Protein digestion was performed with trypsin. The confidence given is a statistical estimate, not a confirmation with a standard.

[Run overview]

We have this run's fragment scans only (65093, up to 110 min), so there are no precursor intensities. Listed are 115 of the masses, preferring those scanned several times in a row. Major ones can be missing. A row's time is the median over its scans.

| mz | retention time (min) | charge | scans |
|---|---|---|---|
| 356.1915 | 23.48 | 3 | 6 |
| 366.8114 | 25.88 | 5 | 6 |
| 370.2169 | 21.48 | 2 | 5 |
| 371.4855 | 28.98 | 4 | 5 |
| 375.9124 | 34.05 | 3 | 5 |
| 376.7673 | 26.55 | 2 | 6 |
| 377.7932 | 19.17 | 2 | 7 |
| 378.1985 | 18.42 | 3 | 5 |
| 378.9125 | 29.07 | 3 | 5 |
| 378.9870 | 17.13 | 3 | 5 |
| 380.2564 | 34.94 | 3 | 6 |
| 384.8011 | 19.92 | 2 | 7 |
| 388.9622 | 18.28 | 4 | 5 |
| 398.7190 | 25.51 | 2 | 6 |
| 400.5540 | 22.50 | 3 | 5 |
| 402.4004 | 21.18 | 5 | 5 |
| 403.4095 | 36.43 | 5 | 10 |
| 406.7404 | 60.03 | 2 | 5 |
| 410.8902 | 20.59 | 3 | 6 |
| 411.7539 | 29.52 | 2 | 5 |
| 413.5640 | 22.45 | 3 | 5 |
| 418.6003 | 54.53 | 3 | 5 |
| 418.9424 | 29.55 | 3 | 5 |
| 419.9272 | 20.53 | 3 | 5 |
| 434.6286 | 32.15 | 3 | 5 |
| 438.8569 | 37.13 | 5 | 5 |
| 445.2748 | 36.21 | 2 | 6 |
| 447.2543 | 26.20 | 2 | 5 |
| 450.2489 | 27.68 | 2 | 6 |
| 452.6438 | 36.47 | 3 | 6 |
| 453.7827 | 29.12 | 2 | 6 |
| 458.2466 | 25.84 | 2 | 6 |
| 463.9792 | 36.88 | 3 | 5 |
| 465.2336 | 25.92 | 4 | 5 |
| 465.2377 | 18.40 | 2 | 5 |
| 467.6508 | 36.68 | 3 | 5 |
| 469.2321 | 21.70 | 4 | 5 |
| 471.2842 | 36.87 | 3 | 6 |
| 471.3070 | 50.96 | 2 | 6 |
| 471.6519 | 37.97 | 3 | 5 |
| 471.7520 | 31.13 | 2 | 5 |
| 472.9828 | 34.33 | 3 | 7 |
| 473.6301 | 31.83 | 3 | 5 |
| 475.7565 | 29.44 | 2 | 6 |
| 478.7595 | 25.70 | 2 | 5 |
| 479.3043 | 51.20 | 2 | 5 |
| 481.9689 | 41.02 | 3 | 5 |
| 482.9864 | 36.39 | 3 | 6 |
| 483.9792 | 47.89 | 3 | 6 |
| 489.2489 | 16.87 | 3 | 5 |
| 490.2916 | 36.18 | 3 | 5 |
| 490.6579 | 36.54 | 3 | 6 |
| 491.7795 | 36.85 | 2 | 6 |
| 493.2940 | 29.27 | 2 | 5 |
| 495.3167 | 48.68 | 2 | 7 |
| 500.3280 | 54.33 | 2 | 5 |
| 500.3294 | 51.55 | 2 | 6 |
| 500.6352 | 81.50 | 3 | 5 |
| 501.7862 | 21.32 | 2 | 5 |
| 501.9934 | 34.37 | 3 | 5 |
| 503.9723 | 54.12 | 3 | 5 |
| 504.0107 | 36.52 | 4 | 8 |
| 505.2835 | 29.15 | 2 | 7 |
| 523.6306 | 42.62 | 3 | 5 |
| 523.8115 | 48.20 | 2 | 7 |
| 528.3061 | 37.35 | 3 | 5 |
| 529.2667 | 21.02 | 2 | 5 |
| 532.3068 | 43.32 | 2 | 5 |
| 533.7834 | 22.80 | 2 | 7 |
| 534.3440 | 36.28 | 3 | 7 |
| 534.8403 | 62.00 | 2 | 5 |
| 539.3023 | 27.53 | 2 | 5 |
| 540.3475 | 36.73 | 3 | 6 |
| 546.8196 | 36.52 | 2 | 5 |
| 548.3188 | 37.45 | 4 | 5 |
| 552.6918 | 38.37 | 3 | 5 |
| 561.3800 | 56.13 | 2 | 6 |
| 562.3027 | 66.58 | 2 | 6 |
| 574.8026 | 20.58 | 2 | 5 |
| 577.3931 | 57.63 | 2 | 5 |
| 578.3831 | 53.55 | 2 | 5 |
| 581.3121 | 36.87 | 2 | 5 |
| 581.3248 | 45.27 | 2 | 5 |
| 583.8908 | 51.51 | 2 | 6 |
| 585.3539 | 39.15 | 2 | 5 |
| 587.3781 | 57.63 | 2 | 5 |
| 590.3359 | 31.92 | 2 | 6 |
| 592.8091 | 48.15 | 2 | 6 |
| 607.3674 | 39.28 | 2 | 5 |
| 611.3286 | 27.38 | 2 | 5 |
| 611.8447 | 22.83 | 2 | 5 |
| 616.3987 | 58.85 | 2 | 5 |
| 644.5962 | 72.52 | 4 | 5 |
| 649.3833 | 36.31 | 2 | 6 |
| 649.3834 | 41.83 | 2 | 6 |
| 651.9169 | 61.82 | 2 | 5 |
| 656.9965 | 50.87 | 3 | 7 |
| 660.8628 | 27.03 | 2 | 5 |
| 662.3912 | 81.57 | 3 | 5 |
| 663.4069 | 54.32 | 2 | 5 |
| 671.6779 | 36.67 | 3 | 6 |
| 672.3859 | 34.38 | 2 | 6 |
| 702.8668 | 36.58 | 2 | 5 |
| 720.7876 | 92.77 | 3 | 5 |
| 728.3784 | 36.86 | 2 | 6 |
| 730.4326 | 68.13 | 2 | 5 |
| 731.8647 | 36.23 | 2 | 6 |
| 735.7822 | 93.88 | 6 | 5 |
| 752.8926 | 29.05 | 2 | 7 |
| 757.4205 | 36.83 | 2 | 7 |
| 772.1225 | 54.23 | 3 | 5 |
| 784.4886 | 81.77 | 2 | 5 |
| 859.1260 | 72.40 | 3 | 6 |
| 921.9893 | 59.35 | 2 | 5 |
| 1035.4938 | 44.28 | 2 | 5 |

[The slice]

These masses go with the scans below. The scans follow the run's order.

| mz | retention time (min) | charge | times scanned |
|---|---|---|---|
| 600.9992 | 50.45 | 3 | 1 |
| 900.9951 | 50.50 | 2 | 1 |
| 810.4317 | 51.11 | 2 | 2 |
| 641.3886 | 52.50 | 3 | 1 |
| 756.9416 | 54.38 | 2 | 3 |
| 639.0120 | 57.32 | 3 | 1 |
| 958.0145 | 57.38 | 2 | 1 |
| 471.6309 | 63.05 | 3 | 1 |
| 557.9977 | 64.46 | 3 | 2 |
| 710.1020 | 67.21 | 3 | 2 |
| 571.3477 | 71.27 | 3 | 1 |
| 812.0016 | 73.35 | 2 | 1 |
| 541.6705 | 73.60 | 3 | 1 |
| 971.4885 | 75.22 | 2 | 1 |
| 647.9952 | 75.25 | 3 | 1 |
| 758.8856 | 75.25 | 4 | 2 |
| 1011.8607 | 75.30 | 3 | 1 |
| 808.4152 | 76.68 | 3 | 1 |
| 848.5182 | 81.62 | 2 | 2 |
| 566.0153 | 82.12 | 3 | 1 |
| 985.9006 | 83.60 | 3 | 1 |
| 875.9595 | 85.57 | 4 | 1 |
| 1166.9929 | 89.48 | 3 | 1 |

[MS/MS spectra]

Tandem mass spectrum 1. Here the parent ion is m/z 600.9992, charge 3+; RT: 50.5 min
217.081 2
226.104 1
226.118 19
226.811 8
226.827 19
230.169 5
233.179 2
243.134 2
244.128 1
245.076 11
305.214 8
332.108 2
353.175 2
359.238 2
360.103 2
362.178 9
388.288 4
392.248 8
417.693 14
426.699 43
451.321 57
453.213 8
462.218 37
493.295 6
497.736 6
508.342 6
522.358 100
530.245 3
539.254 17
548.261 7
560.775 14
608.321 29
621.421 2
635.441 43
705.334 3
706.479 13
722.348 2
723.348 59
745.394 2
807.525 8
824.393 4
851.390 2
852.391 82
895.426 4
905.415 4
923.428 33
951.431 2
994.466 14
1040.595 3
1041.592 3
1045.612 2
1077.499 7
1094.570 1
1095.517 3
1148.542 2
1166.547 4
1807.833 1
Interpretation: [TMTpro]-STDDEAATAIAK[TMTpro]
Confidence: 99%
Identified fragments: 217.081 TD internal; 226.118 AAT-18 internal; 244.128 AAT internal; 245.076 DE internal; 305.214 cleaved tag; 332.108 TDD internal; 360.103 DDE internal; 392.248 b(1); 451.321 y(1); 493.295 b(2); 522.358 y(2); 608.321 b(3); 635.441 y(3); 705.334 b(4)-18; 706.479 y(4); 723.348 b(4); 807.525 y(5); 824.393 a(5); 852.391 b(5); 905.415 b(6)-18; 923.428 b(6); 994.466 b(7); 1077.499 b(8)-18; 1095.517 b(8); 1148.542 b(9)-18; 1166.547 b(9)

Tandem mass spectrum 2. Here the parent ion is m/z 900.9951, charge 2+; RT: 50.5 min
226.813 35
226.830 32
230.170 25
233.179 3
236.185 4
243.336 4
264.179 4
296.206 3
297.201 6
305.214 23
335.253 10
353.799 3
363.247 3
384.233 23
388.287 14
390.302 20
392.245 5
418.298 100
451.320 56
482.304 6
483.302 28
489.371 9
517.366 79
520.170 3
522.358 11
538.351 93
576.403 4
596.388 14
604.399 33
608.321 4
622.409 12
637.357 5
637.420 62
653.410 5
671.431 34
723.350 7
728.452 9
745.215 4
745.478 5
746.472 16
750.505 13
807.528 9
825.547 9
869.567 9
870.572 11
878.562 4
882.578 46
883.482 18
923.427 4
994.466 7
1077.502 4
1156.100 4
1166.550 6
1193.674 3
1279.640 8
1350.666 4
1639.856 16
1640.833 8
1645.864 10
The same neutral mass as scan 1, at another charge and at about the same time. Shared peaks include that scan's b(3), b(4), b(6), b(7), b(9), y(1), y(2) and y(5).
Interpretation: [TMTpro]-STDDEAATAIAK[TMTpro]
Confidence: 90%
Identified fragments: 305.214 cleaved tag; 392.245 b(1); 451.320 y(1); 522.358 y(2); 608.321 b(3); 723.350 b(4); 807.528 y(5); 878.562 y(6); 923.427 b(6); 994.466 b(7); 1077.502 b(8)-18; 1166.550 b(9); 1193.674 y(9); 1279.640 b(10); 1350.666 b(11)

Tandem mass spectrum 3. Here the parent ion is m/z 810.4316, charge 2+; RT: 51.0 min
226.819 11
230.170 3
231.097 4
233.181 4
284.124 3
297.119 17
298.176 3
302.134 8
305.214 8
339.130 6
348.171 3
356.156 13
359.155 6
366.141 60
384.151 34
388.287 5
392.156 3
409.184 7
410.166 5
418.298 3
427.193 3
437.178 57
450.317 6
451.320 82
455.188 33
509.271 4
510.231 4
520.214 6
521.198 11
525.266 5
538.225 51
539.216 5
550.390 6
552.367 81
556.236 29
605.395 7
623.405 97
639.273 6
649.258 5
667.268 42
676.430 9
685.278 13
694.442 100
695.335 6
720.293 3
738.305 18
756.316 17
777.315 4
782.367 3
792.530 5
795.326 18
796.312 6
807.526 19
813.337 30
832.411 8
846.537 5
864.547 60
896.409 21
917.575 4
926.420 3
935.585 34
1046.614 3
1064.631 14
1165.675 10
Interpretation: unidentified

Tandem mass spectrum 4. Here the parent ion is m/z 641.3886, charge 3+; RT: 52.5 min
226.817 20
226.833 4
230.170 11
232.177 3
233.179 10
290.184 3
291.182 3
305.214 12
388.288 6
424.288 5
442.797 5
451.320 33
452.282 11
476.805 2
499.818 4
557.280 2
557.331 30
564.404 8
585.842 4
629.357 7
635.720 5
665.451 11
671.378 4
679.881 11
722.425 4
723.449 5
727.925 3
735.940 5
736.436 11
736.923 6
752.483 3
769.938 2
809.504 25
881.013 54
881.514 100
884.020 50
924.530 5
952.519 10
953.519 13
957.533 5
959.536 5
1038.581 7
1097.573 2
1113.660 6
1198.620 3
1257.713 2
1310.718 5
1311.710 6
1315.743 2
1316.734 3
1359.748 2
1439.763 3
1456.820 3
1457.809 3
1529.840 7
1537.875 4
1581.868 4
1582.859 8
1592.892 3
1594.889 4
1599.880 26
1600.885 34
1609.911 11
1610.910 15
Interpretation: [TMTpro]-FK[TMTpro]NDGSTIK[TMTpro]
Confidence: 99%
Identified fragments: 305.214 cleaved tag; 424.288 a(1); 442.797 b(2)^2+; 451.320 y(1); 452.282 b(1); 499.818 b(3)^2+; 557.331 b(4)^2+; 564.404 y(2); 585.842 b(5)^2+; 629.357 b(6)^2+; 635.720 precursor-17^3+; 665.451 y(3); 679.881 b(7)^2+; 735.940 y(8)^2+; 752.483 y(4); 809.504 y(5); 924.530 y(6); 1038.581 y(7); 1113.660 b(4); 1257.713 b(6)

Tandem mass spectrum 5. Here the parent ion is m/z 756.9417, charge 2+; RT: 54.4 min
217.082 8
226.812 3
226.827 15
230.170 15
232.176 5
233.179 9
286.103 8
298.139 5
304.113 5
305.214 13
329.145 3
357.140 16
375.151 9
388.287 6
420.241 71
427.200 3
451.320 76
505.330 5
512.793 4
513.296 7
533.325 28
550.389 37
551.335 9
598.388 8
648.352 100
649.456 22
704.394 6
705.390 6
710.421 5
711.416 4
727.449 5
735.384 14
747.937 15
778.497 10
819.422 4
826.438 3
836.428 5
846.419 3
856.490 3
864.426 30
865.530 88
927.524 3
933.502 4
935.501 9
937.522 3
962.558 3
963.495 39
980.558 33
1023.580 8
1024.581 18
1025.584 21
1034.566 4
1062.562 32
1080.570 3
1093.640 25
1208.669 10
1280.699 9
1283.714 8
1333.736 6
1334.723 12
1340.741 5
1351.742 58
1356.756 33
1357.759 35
Interpretation: [TMTpro]-DLN[Deamidated]SEVVK[TMTpro]
Confidence: 99%
Identified fragments: 217.082 SE internal; 305.214 cleaved tag; 420.241 b(1); 451.320 y(1); 505.330 a(2); 533.325 b(2); 550.389 y(2); 648.352 b(3); 649.456 y(3); 735.384 b(4); 747.937 precursor-18^2+; 778.497 y(4); 836.428 a(5); 846.419 b(5)-18; 864.426 b(5); 865.530 y(5); 935.501 a(6); 963.495 b(6); 980.558 y(6); 1034.566 a(7); 1062.562 b(7); 1093.640 y(7)

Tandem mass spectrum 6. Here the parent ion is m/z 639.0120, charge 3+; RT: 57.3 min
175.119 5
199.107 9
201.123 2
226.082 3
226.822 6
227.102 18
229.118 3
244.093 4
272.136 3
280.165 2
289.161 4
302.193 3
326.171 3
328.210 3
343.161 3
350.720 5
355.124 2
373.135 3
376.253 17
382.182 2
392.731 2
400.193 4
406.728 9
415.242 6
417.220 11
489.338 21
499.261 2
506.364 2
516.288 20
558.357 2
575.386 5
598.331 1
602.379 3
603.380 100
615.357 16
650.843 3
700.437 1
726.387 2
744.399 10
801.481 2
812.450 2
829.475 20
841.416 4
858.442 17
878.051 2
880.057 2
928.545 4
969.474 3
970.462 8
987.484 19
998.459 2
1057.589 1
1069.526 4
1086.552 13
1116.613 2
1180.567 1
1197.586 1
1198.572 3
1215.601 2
Interpretation: [TMTpro]-ALNPEVENEVVQNR
Confidence: 99%
Identified fragments: 175.119 y(1); 199.107 PE-28 internal; 201.123 EV-28 internal; 226.082 EN-18 internal; 227.102 PE internal; 229.118 EV internal; 244.093 EN internal; 272.136 y(2)-17; 289.161 y(2); 326.171 PEV internal; 343.161 VEN internal; 355.124 ENE-18 internal; 373.135 ENE internal; 376.253 b(1); 400.193 y(3)-17; 417.220 y(3); 489.338 b(2); 499.261 y(4)-17; 516.288 y(4); 575.386 a(3); 598.331 y(5)-17; 603.380 b(3); 615.357 y(5); 700.437 b(4); 726.387 y(6)-18; 744.399 y(6); 801.481 a(5); 812.450 b(5)-17; 829.475 b(5); 841.416 y(7)-17; 858.442 y(7); 928.545 b(6); 969.474 y(8)-18; 970.462 y(8)-17; 987.484 y(8); 1057.589 b(7); 1069.526 y(9)-17; 1086.552 y(9); 1197.586 y(10)-18; 1198.572 y(10)-17; 1215.601 y(10)

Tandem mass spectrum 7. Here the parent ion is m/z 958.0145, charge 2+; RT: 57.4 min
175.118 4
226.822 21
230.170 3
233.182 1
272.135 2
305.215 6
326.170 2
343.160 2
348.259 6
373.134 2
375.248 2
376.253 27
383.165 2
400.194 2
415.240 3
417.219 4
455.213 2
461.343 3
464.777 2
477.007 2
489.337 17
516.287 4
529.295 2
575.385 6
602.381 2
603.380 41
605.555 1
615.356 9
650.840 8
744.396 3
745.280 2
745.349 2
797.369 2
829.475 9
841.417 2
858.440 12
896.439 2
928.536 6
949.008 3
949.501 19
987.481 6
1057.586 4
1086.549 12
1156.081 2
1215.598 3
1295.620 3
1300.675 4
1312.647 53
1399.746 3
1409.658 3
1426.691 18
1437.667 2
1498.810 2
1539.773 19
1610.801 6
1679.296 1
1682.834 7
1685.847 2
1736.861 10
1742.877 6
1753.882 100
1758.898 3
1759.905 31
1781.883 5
The same neutral mass as scan 6, in a different charge state and at about the same time. Shared peaks include that scan's y(3), y(4), y(5), y(6), y(7), y(8), y(9) and y(10).
Interpretation: [TMTpro]-ALNPEVENEVVQNR
Confidence: 99%
Identified fragments: 175.118 y(1); 272.135 y(2)-17; 305.215 cleaved tag; 326.170 PEV internal; 343.160 VEN internal; 348.259 a(1); 373.134 ENE internal; 376.253 b(1); 400.194 y(3)-17; 417.219 y(3); 455.213 PEVE internal; 461.343 a(2); 489.337 b(2); 516.287 y(4); 575.385 a(3); 603.380 b(3); 615.356 y(5); 744.396 y(6); 829.475 b(5); 841.417 y(7)-17; 858.440 y(7); 928.536 b(6); 949.008 precursor-18^2+; 949.501 precursor-17^2+; 987.481 y(8); 1057.586 b(7); 1086.549 y(9); 1215.598 y(10); 1295.620 y(11)-17; 1300.675 b(9); 1312.647 y(11); 1399.746 b(10); 1409.658 y(12)-17; 1426.691 y(12); 1498.810 b(11); 1539.773 y(13)

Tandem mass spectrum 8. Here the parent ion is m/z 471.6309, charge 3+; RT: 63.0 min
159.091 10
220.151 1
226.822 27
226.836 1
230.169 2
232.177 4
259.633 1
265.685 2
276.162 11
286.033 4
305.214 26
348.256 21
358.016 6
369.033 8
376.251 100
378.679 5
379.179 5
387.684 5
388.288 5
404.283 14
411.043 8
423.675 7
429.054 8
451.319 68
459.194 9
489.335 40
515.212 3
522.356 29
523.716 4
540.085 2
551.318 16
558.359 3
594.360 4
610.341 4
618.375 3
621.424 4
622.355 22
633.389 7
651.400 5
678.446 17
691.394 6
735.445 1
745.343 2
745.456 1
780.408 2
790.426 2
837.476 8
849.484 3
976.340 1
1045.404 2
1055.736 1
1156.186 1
Interpretation: [TMTpro]-VM[Oxidation]AIGGLK[TMTpro]
Confidence: 99%
Identified fragments: 305.214 cleaved tag; 404.283 b(1); 451.319 y(1); 551.318 b(2); 558.359 b(3)-64; 594.360 a(3); 621.424 y(3); 622.355 b(3); 678.446 y(4); 735.445 b(4); 849.484 b(6)

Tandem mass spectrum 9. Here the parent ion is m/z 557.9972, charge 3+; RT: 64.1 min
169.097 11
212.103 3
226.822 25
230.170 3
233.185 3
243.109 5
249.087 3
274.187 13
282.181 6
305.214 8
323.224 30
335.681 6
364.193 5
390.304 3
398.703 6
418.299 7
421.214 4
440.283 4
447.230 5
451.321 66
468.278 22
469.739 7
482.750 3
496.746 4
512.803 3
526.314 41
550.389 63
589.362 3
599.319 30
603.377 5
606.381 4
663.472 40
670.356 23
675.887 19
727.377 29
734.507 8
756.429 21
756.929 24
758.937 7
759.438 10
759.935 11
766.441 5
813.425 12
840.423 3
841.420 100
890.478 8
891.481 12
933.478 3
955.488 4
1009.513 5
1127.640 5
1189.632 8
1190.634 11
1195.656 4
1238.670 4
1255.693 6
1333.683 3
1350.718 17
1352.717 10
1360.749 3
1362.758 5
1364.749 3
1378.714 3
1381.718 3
Interpretation: [TMTpro]-YMAGNPALVK[TMTpro]
Confidence: 99%
Identified fragments: 169.097 PA internal; 212.103 NP internal; 243.109 AGN internal; 282.181 PAL internal; 305.214 cleaved tag; 440.283 a(1); 451.321 y(1); 468.278 b(1); 550.389 y(2); 599.319 b(2); 663.472 y(3); 670.356 b(3); 727.377 b(4); 734.507 y(4); 813.425 a(5); 841.420 b(5); 1009.513 b(7)

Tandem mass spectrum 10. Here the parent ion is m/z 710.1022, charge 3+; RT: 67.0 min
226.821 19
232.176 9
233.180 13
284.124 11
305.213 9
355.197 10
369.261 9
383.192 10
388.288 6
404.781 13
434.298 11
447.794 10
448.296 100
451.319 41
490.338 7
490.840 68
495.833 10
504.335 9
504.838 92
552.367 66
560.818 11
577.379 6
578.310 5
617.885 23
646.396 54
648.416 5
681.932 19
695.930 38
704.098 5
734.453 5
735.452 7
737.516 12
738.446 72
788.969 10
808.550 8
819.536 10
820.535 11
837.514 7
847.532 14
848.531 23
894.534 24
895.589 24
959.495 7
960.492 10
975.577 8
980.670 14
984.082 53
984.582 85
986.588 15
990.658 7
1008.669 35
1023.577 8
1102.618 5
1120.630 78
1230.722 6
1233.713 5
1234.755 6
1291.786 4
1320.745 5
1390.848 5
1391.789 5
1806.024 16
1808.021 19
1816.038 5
Interpretation: [TMTpro]-K[TMTpro]ASIPEGVWTK[TMTpro]
Confidence: 99%
Identified fragments: 284.124 PEG internal; 305.213 cleaved tag; 369.261 b(1)^2+; 383.192 PEGV internal; 404.781 b(2)^2+; 448.296 b(3)^2+; 451.319 y(1); 495.833 b(4)-18^2+; 504.838 b(4)^2+; 552.367 y(2); 560.818 y(7)^2+; 617.885 b(6)^2+; 646.396 b(7)^2+; 695.930 b(8)^2+; 704.098 precursor-18^3+; 737.516 b(1); 738.446 y(3); 788.969 b(9)^2+; 808.550 b(2); 837.514 y(4); 894.534 y(5); 895.589 b(3); 980.670 a(4); 990.658 b(4)-18; 1008.669 b(4); 1023.577 y(6); 1102.618 y(7)-18; 1120.630 y(7); 1233.713 y(8); 1234.755 b(6); 1291.786 b(7); 1320.745 y(9); 1390.848 b(8); 1391.789 y(10)

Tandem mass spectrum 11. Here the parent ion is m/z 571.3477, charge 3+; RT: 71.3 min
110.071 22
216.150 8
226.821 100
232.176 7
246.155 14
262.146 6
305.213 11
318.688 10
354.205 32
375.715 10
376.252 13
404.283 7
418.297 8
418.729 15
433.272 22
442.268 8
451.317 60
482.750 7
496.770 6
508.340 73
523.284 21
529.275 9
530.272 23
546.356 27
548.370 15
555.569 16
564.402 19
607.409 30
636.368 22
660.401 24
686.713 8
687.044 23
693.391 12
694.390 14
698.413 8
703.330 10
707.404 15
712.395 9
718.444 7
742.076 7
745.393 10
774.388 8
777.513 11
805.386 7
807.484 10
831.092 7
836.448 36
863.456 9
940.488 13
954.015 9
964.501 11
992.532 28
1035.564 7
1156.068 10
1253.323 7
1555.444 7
Interpretation: [TMTpro]-AM[Oxidation]LAEVGLVGK[TMTpro]
Confidence: 99%
Identified fragments: 305.213 cleaved tag; 376.252 b(1); 451.317 y(1); 508.340 y(2); 523.284 b(2); 607.409 y(3); 636.368 b(3); 707.404 b(4); 777.513 y(5); 836.448 b(5); 992.532 b(7)

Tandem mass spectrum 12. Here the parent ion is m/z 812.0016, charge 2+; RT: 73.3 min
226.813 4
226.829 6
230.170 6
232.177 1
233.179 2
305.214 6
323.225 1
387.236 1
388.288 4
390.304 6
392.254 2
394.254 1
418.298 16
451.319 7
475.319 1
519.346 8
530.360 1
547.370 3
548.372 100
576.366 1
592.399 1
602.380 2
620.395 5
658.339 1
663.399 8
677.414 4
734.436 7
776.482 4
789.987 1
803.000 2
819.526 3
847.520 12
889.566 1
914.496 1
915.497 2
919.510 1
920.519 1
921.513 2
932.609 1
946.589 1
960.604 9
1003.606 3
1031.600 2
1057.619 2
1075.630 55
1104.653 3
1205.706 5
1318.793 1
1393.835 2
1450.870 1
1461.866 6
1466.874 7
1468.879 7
Interpretation: [TMTpro]-LTTGGLLDPK[TMTpro]
Confidence: 99%
Identified fragments: 305.214 cleaved tag; 390.304 a(1); 418.298 b(1); 451.319 y(1); 519.346 b(2); 530.360 y(2)-18; 548.372 y(2); 592.399 a(3); 602.380 b(3)-18; 620.395 b(3); 663.399 y(3); 677.414 b(4); 734.436 b(5); 776.482 y(4); 803.000 precursor-18^2+; 819.526 a(6); 847.520 b(6); 889.566 y(5); 932.609 a(7); 946.589 y(6); 960.604 b(7); 1003.606 y(7); 1057.619 b(8)-18; 1075.630 b(8); 1104.653 y(8); 1205.706 y(9)

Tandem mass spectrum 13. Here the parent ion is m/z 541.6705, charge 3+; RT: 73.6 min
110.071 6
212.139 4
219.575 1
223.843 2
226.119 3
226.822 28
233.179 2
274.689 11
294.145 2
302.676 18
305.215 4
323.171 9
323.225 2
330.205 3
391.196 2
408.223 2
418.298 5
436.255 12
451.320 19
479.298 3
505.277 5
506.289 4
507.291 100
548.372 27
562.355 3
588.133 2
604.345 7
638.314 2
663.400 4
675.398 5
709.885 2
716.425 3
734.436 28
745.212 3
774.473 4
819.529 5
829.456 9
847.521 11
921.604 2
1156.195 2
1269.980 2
Same neutral mass as scan 12, in a different charge state and at about the same time. Shared peaks include scan 12's b(1), b(5), b(6), y(1), y(2) and y(3).
Interpretation: [TMTpro]-LTTGGLLDPK[TMTpro]
Confidence: 99%
Identified fragments: 274.689 y(2)^2+; 305.215 cleaved tag; 418.298 b(1); 451.320 y(1); 548.372 y(2); 663.400 y(3); 716.425 b(5)-18; 734.436 b(5); 819.529 a(6); 847.521 b(6)

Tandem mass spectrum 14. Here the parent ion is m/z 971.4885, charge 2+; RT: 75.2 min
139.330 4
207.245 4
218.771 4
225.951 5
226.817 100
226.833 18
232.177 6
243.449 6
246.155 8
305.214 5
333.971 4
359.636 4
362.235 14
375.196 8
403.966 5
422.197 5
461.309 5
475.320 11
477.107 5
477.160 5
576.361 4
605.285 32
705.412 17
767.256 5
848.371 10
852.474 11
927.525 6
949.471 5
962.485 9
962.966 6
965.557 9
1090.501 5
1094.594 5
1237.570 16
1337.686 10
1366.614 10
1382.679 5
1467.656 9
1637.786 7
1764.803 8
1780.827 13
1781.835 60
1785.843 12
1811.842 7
Interpretation: [TMTpro]-GITEFIEQDTEEAR
Confidence: 99%
Identified fragments: 246.155 y(2); 305.214 cleaved tag; 362.235 b(1); 375.196 y(3); 475.320 b(2); 576.361 b(3); 605.285 y(5); 705.412 b(4); 848.371 y(7); 852.474 b(5); 962.485 precursor-18^2+; 962.966 precursor-17^2+; 965.557 b(6); 1090.501 y(9); 1094.594 b(7); 1237.570 y(10); 1337.686 b(9); 1366.614 y(11); 1467.656 y(12)

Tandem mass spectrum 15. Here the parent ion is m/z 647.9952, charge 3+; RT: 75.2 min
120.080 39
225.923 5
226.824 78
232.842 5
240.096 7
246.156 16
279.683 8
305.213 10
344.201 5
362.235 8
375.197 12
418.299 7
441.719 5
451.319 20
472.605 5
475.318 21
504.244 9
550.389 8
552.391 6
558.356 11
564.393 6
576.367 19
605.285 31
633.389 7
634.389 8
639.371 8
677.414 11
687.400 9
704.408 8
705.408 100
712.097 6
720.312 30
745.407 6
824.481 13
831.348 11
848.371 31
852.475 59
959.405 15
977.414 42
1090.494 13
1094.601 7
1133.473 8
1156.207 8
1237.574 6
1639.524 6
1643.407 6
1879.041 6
Same neutral mass as scan 14, at another charge and at about the same time. Shared peaks include that scan's b(5), b(7), y(2), y(3), y(5), y(7), y(9) and y(10).
Interpretation: [TMTpro]-GITEFIEQDTEEAR
Confidence: 99%
Identified fragments: 120.080 imm. F; 246.156 y(2); 305.213 cleaved tag; 362.235 b(1); 375.197 y(3); 475.318 b(2); 504.244 y(4); 558.356 b(3)-18; 576.367 b(3); 605.285 y(5); 677.414 a(4); 687.400 b(4)-18; 705.408 b(4); 720.312 y(6); 824.481 a(5); 831.348 y(7)-17; 848.371 y(7); 852.475 b(5); 959.405 y(8)-18; 977.414 y(8); 1090.494 y(9); 1094.601 b(7); 1237.574 y(10)

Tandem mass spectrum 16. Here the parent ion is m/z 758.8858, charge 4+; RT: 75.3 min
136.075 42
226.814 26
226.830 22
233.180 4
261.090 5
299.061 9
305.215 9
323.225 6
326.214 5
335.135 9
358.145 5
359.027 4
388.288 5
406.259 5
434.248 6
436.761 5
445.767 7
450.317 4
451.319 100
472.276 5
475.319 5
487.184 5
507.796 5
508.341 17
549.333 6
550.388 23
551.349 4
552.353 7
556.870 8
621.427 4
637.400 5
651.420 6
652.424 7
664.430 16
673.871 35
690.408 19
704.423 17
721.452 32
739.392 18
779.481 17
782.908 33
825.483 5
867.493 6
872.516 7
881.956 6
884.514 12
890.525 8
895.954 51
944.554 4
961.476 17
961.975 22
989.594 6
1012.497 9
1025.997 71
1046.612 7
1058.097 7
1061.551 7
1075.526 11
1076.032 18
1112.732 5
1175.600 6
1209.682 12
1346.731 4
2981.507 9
Interpretation: unknown

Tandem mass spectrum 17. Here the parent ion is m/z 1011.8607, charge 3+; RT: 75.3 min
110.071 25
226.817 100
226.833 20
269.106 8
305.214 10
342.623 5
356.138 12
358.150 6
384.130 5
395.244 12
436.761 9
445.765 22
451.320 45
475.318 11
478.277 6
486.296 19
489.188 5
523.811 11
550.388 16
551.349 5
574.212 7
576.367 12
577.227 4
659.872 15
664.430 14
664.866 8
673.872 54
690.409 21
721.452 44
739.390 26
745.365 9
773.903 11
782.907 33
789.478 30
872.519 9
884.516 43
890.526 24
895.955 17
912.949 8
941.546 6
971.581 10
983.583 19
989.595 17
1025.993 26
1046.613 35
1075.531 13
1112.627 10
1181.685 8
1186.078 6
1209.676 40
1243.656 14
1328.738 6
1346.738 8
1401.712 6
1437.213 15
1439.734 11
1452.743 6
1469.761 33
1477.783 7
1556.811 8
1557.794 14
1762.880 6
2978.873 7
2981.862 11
Interpretation: [TMTpro]-GLTNVTVGYHMSPEMEVYGNVK[TMTpro]
Confidence: 99%
Identified fragments: 110.071 imm. H; 269.106 HM internal; 305.214 cleaved tag; 356.138 HMS internal; 358.150 GYH internal; 451.320 y(1); 475.318 b(2); 489.188 GYHM internal; 550.388 y(2); 576.367 b(3); 664.430 y(3); 664.866 b(10)-18^2+; 673.872 b(10)^2+; 690.409 b(4); 721.452 y(4); 739.390 b(11)^2+; 773.903 b(12)-18^2+; 782.907 b(12)^2+; 789.478 b(5); 872.519 b(6)-18; 884.516 y(5); 890.526 b(6); 895.955 b(14)^2+; 912.949 y(13)^2+; 971.581 b(7)-18; 983.583 y(6); 989.595 b(7); 1025.993 b(16)^2+; 1046.613 b(8); 1075.531 b(17)^2+; 1112.627 y(7); 1181.685 a(9); 1209.676 b(9); 1243.656 y(8); 1328.738 b(10)-18; 1346.738 b(10); 1452.743 y(10)-17; 1469.761 y(10); 1477.783 b(11)

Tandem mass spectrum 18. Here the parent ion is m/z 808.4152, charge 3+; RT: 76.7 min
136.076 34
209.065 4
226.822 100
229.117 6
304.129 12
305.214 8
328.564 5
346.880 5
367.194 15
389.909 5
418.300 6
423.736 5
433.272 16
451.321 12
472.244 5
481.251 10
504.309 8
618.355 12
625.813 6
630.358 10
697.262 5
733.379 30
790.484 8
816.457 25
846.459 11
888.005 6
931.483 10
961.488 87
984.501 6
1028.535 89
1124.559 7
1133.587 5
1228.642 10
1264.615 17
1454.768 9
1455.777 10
Interpretation: [TMTpro]-QANDLDYASLPDSVVEQVR
Confidence: 99%
Identified fragments: 136.076 imm. Y; 229.117 DL internal; 305.214 cleaved tag; 433.272 b(1); 504.309 b(2); 618.355 b(3); 630.358 y(5); 733.379 b(4); 816.457 y(7); 846.459 b(5); 931.483 y(8); 961.488 b(6); 1028.535 y(9); 1124.559 b(7); 1228.642 y(11); 1264.615 b(9)-18

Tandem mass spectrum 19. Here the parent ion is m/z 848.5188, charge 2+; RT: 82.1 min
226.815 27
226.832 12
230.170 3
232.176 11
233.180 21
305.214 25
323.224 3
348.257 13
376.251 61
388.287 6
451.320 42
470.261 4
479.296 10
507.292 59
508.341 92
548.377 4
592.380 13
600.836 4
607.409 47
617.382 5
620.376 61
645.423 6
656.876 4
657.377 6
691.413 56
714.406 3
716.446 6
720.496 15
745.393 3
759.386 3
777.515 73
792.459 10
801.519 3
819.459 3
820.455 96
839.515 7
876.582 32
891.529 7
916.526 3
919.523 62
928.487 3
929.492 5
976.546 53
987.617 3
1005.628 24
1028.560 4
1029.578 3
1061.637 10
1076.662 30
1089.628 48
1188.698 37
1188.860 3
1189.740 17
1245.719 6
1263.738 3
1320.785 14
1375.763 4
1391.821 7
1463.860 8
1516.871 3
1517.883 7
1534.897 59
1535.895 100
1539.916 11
Relative to scan 11, this peptide measures about 16.00 Da lighter. Shared peaks include that scan's b(1), y(1), y(2), y(3) and y(5). Shifted by that mass: that scan's b(2) to 507.292, b(3) to 620.376, b(4) to 691.413, b(5) to 820.455, b(7) to 976.546.
Interpretation: [TMTpro]-AMLAEVGLVGK[TMTpro]
Confidence: 99%
Identified fragments: 305.214 cleaved tag; 348.257 a(1); 376.251 b(1); 451.320 y(1); 479.296 a(2); 507.292 b(2); 508.341 y(2); 592.380 a(3); 607.409 y(3); 620.376 b(3); 691.413 b(4); 720.496 y(4); 777.515 y(5); 792.459 a(5); 820.455 b(5); 839.515 precursor-18^2+; 876.582 y(6); 891.529 a(6); 919.523 b(6); 976.546 b(7); 987.617 y(7)-18; 1005.628 y(7); 1061.637 a(8); 1076.662 y(8); 1089.628 b(8); 1188.698 b(9); 1189.740 y(9); 1245.719 b(10); 1320.785 y(10)

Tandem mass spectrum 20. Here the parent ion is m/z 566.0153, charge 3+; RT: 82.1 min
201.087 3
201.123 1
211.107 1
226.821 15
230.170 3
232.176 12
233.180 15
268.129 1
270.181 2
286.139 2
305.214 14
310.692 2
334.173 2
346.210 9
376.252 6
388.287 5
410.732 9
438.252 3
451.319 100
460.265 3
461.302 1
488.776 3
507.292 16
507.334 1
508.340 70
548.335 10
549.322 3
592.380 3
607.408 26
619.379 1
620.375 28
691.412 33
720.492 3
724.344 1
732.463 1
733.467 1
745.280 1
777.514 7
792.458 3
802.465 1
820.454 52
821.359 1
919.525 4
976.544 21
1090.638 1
The same neutral mass as scan 19, in a different charge state and at about the same time. Shared peaks include scan 19's b(5), b(6), b(7), y(1), y(2), y(3), y(4) and y(5).
Interpretation: [TMTpro]-AMLAEVGLVGK[TMTpro]
Confidence: 99%
Identified fragments: 201.087 AE internal; 268.129 EVG-18 internal; 270.181 VGL internal; 286.139 EVG internal; 305.214 cleaved tag; 376.252 b(1); 451.319 y(1); 507.292 b(2); 508.340 y(2); 592.380 a(3); 607.408 y(3); 620.375 b(3); 691.412 b(4); 720.492 y(4); 777.514 y(5); 792.458 a(5); 820.454 b(5); 919.525 b(6); 976.544 b(7)

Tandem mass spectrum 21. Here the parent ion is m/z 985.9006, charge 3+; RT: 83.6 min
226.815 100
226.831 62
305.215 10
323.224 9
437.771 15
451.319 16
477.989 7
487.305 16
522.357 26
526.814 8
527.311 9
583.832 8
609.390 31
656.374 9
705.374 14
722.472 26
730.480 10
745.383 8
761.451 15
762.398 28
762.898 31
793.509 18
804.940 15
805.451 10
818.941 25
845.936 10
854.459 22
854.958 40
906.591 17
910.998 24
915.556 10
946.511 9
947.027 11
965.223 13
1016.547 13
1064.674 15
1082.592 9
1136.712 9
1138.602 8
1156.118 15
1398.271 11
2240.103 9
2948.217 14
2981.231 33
Interpretation: [TMTpro]-AQLIGQHNQDNLALASALALSAK[TMTpro]
Confidence: 99%
Identified fragments: 305.215 cleaved tag; 451.319 y(1); 522.357 y(2); 526.814 b(7)^2+; 527.311 b(7)^2+ 13C; 583.832 b(8)^2+; 609.390 y(3); 705.374 b(10)^2+; 722.472 y(4); 730.480 b(4); 762.398 b(11)^2+; 762.898 b(11)^2+ 13C; 793.509 y(5); 818.941 b(12)^2+; 845.936 b(13)-17^2+; 854.459 b(13)^2+; 854.958 b(13)^2+ 13C; 906.591 y(6); 910.998 b(14)^2+; 915.556 b(6); 946.511 b(15)^2+; 1016.547 b(17)-18^2+; 1064.674 y(8)

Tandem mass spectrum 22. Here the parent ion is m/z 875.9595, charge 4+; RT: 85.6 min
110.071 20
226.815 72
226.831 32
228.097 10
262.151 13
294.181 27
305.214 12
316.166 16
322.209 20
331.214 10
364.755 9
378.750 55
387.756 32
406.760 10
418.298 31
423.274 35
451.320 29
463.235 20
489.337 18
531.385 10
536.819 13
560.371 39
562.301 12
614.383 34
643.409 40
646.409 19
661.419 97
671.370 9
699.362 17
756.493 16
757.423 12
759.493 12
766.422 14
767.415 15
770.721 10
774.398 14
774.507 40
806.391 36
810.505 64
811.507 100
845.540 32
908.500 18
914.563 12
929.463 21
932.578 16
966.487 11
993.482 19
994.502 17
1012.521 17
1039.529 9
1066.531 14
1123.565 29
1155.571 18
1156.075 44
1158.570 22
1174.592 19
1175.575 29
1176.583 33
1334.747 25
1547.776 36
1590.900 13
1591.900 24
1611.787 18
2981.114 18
Interpretation: [TMTpro]-IAATLASTGTPAFFVHPAEALHGDLGM[Oxidation]IESR
Confidence: 90%
Identified fragments: 110.071 imm. H; 262.151 y(2); 305.214 cleaved tag; 316.166 PAF internal; 418.298 b(1); 463.235 PAFF internal; 489.337 b(2); 560.371 b(3); 562.301 PAFFV internal; 643.409 b(4)-18; 661.419 b(4); 699.362 PAFFVH internal; 756.493 b(5)-18; 757.423 y(7)-64; 770.721 y(21)^3+; 774.398 y(15)-64^2+; 774.507 b(5); 806.391 y(15)^2+; 845.540 b(6); 914.563 b(7)-18; 929.463 y(9)-64; 932.578 b(7); 993.482 y(9); 1066.531 y(10)-64; 1123.565 y(21)-64^2+; 1155.571 y(21)^2+; 1156.075 y(21)^2+ 13C; 1547.776 y(15)-64; 1611.787 y(15)

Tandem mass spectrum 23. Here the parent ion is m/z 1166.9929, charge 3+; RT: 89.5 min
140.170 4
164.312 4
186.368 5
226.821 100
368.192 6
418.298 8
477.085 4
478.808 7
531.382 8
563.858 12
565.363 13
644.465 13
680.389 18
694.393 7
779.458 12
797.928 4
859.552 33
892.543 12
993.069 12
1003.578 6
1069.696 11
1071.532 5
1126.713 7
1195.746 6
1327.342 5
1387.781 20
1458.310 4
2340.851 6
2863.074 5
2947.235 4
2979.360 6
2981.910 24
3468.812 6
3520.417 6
Interpretation: [TMTpro]-LLLTNPLGSTELELNAQPGNVQLVDNK[TMTpro]
Confidence: 90%
Identified fragments: 368.192 PGNV internal; 418.298 b(1); 531.382 b(2); 565.363 y(2); 644.465 b(3); 680.389 y(3); 694.393 y(10)^2+; 779.458 y(4); 859.552 b(5); 892.543 y(5); 1003.578 y(6)-17; 1069.696 b(7); 1126.713 b(8); 1195.746 b(9)-18; 1387.781 y(10)

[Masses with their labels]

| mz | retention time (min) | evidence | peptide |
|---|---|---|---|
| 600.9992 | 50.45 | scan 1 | [TMTpro]-STDDEAATAIAK[TMTpro] |
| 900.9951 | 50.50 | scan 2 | [TMTpro]-STDDEAATAIAK[TMTpro] |
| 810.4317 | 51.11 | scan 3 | no label |
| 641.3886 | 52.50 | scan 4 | [TMTpro]-FK[TMTpro]NDGSTIK[TMTpro] |
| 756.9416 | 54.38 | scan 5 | [TMTpro]-DLN[Deamidated]SEVVK[TMTpro] |
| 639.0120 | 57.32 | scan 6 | [TMTpro]-ALNPEVENEVVQNR |
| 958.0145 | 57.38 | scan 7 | [TMTpro]-ALNPEVENEVVQNR |
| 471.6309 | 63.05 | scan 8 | [TMTpro]-VM[Oxidation]AIGGLK[TMTpro] |
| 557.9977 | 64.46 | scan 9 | [TMTpro]-YMAGNPALVK[TMTpro] |
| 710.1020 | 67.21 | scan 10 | [TMTpro]-K[TMTpro]ASIPEGVWTK[TMTpro] |
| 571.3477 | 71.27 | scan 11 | [TMTpro]-AM[Oxidation]LAEVGLVGK[TMTpro] |
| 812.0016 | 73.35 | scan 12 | [TMTpro]-LTTGGLLDPK[TMTpro] |
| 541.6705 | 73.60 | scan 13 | [TMTpro]-LTTGGLLDPK[TMTpro] |
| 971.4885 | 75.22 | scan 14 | [TMTpro]-GITEFIEQDTEEAR |
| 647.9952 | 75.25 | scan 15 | [TMTpro]-GITEFIEQDTEEAR |
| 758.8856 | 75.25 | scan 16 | no label |
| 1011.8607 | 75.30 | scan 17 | [TMTpro]-GLTNVTVGYHMSPEMEVYGNVK[TMTpro] |
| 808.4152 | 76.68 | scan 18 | [TMTpro]-QANDLDYASLPDSVVEQVR |
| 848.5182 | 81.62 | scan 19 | [TMTpro]-AMLAEVGLVGK[TMTpro] |
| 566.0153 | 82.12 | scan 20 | [TMTpro]-AMLAEVGLVGK[TMTpro] |
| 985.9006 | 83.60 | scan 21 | [TMTpro]-AQLIGQHNQDNLALASALALSAK[TMTpro] |
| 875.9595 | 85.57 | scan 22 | [TMTpro]-IAATLASTGTPAFFVHPAEALHGDLGM[Oxidation]IESR |
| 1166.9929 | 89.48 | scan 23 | [TMTpro]-LLLTNPLGSTELELNAQPGNVQLVDNK[TMTpro] |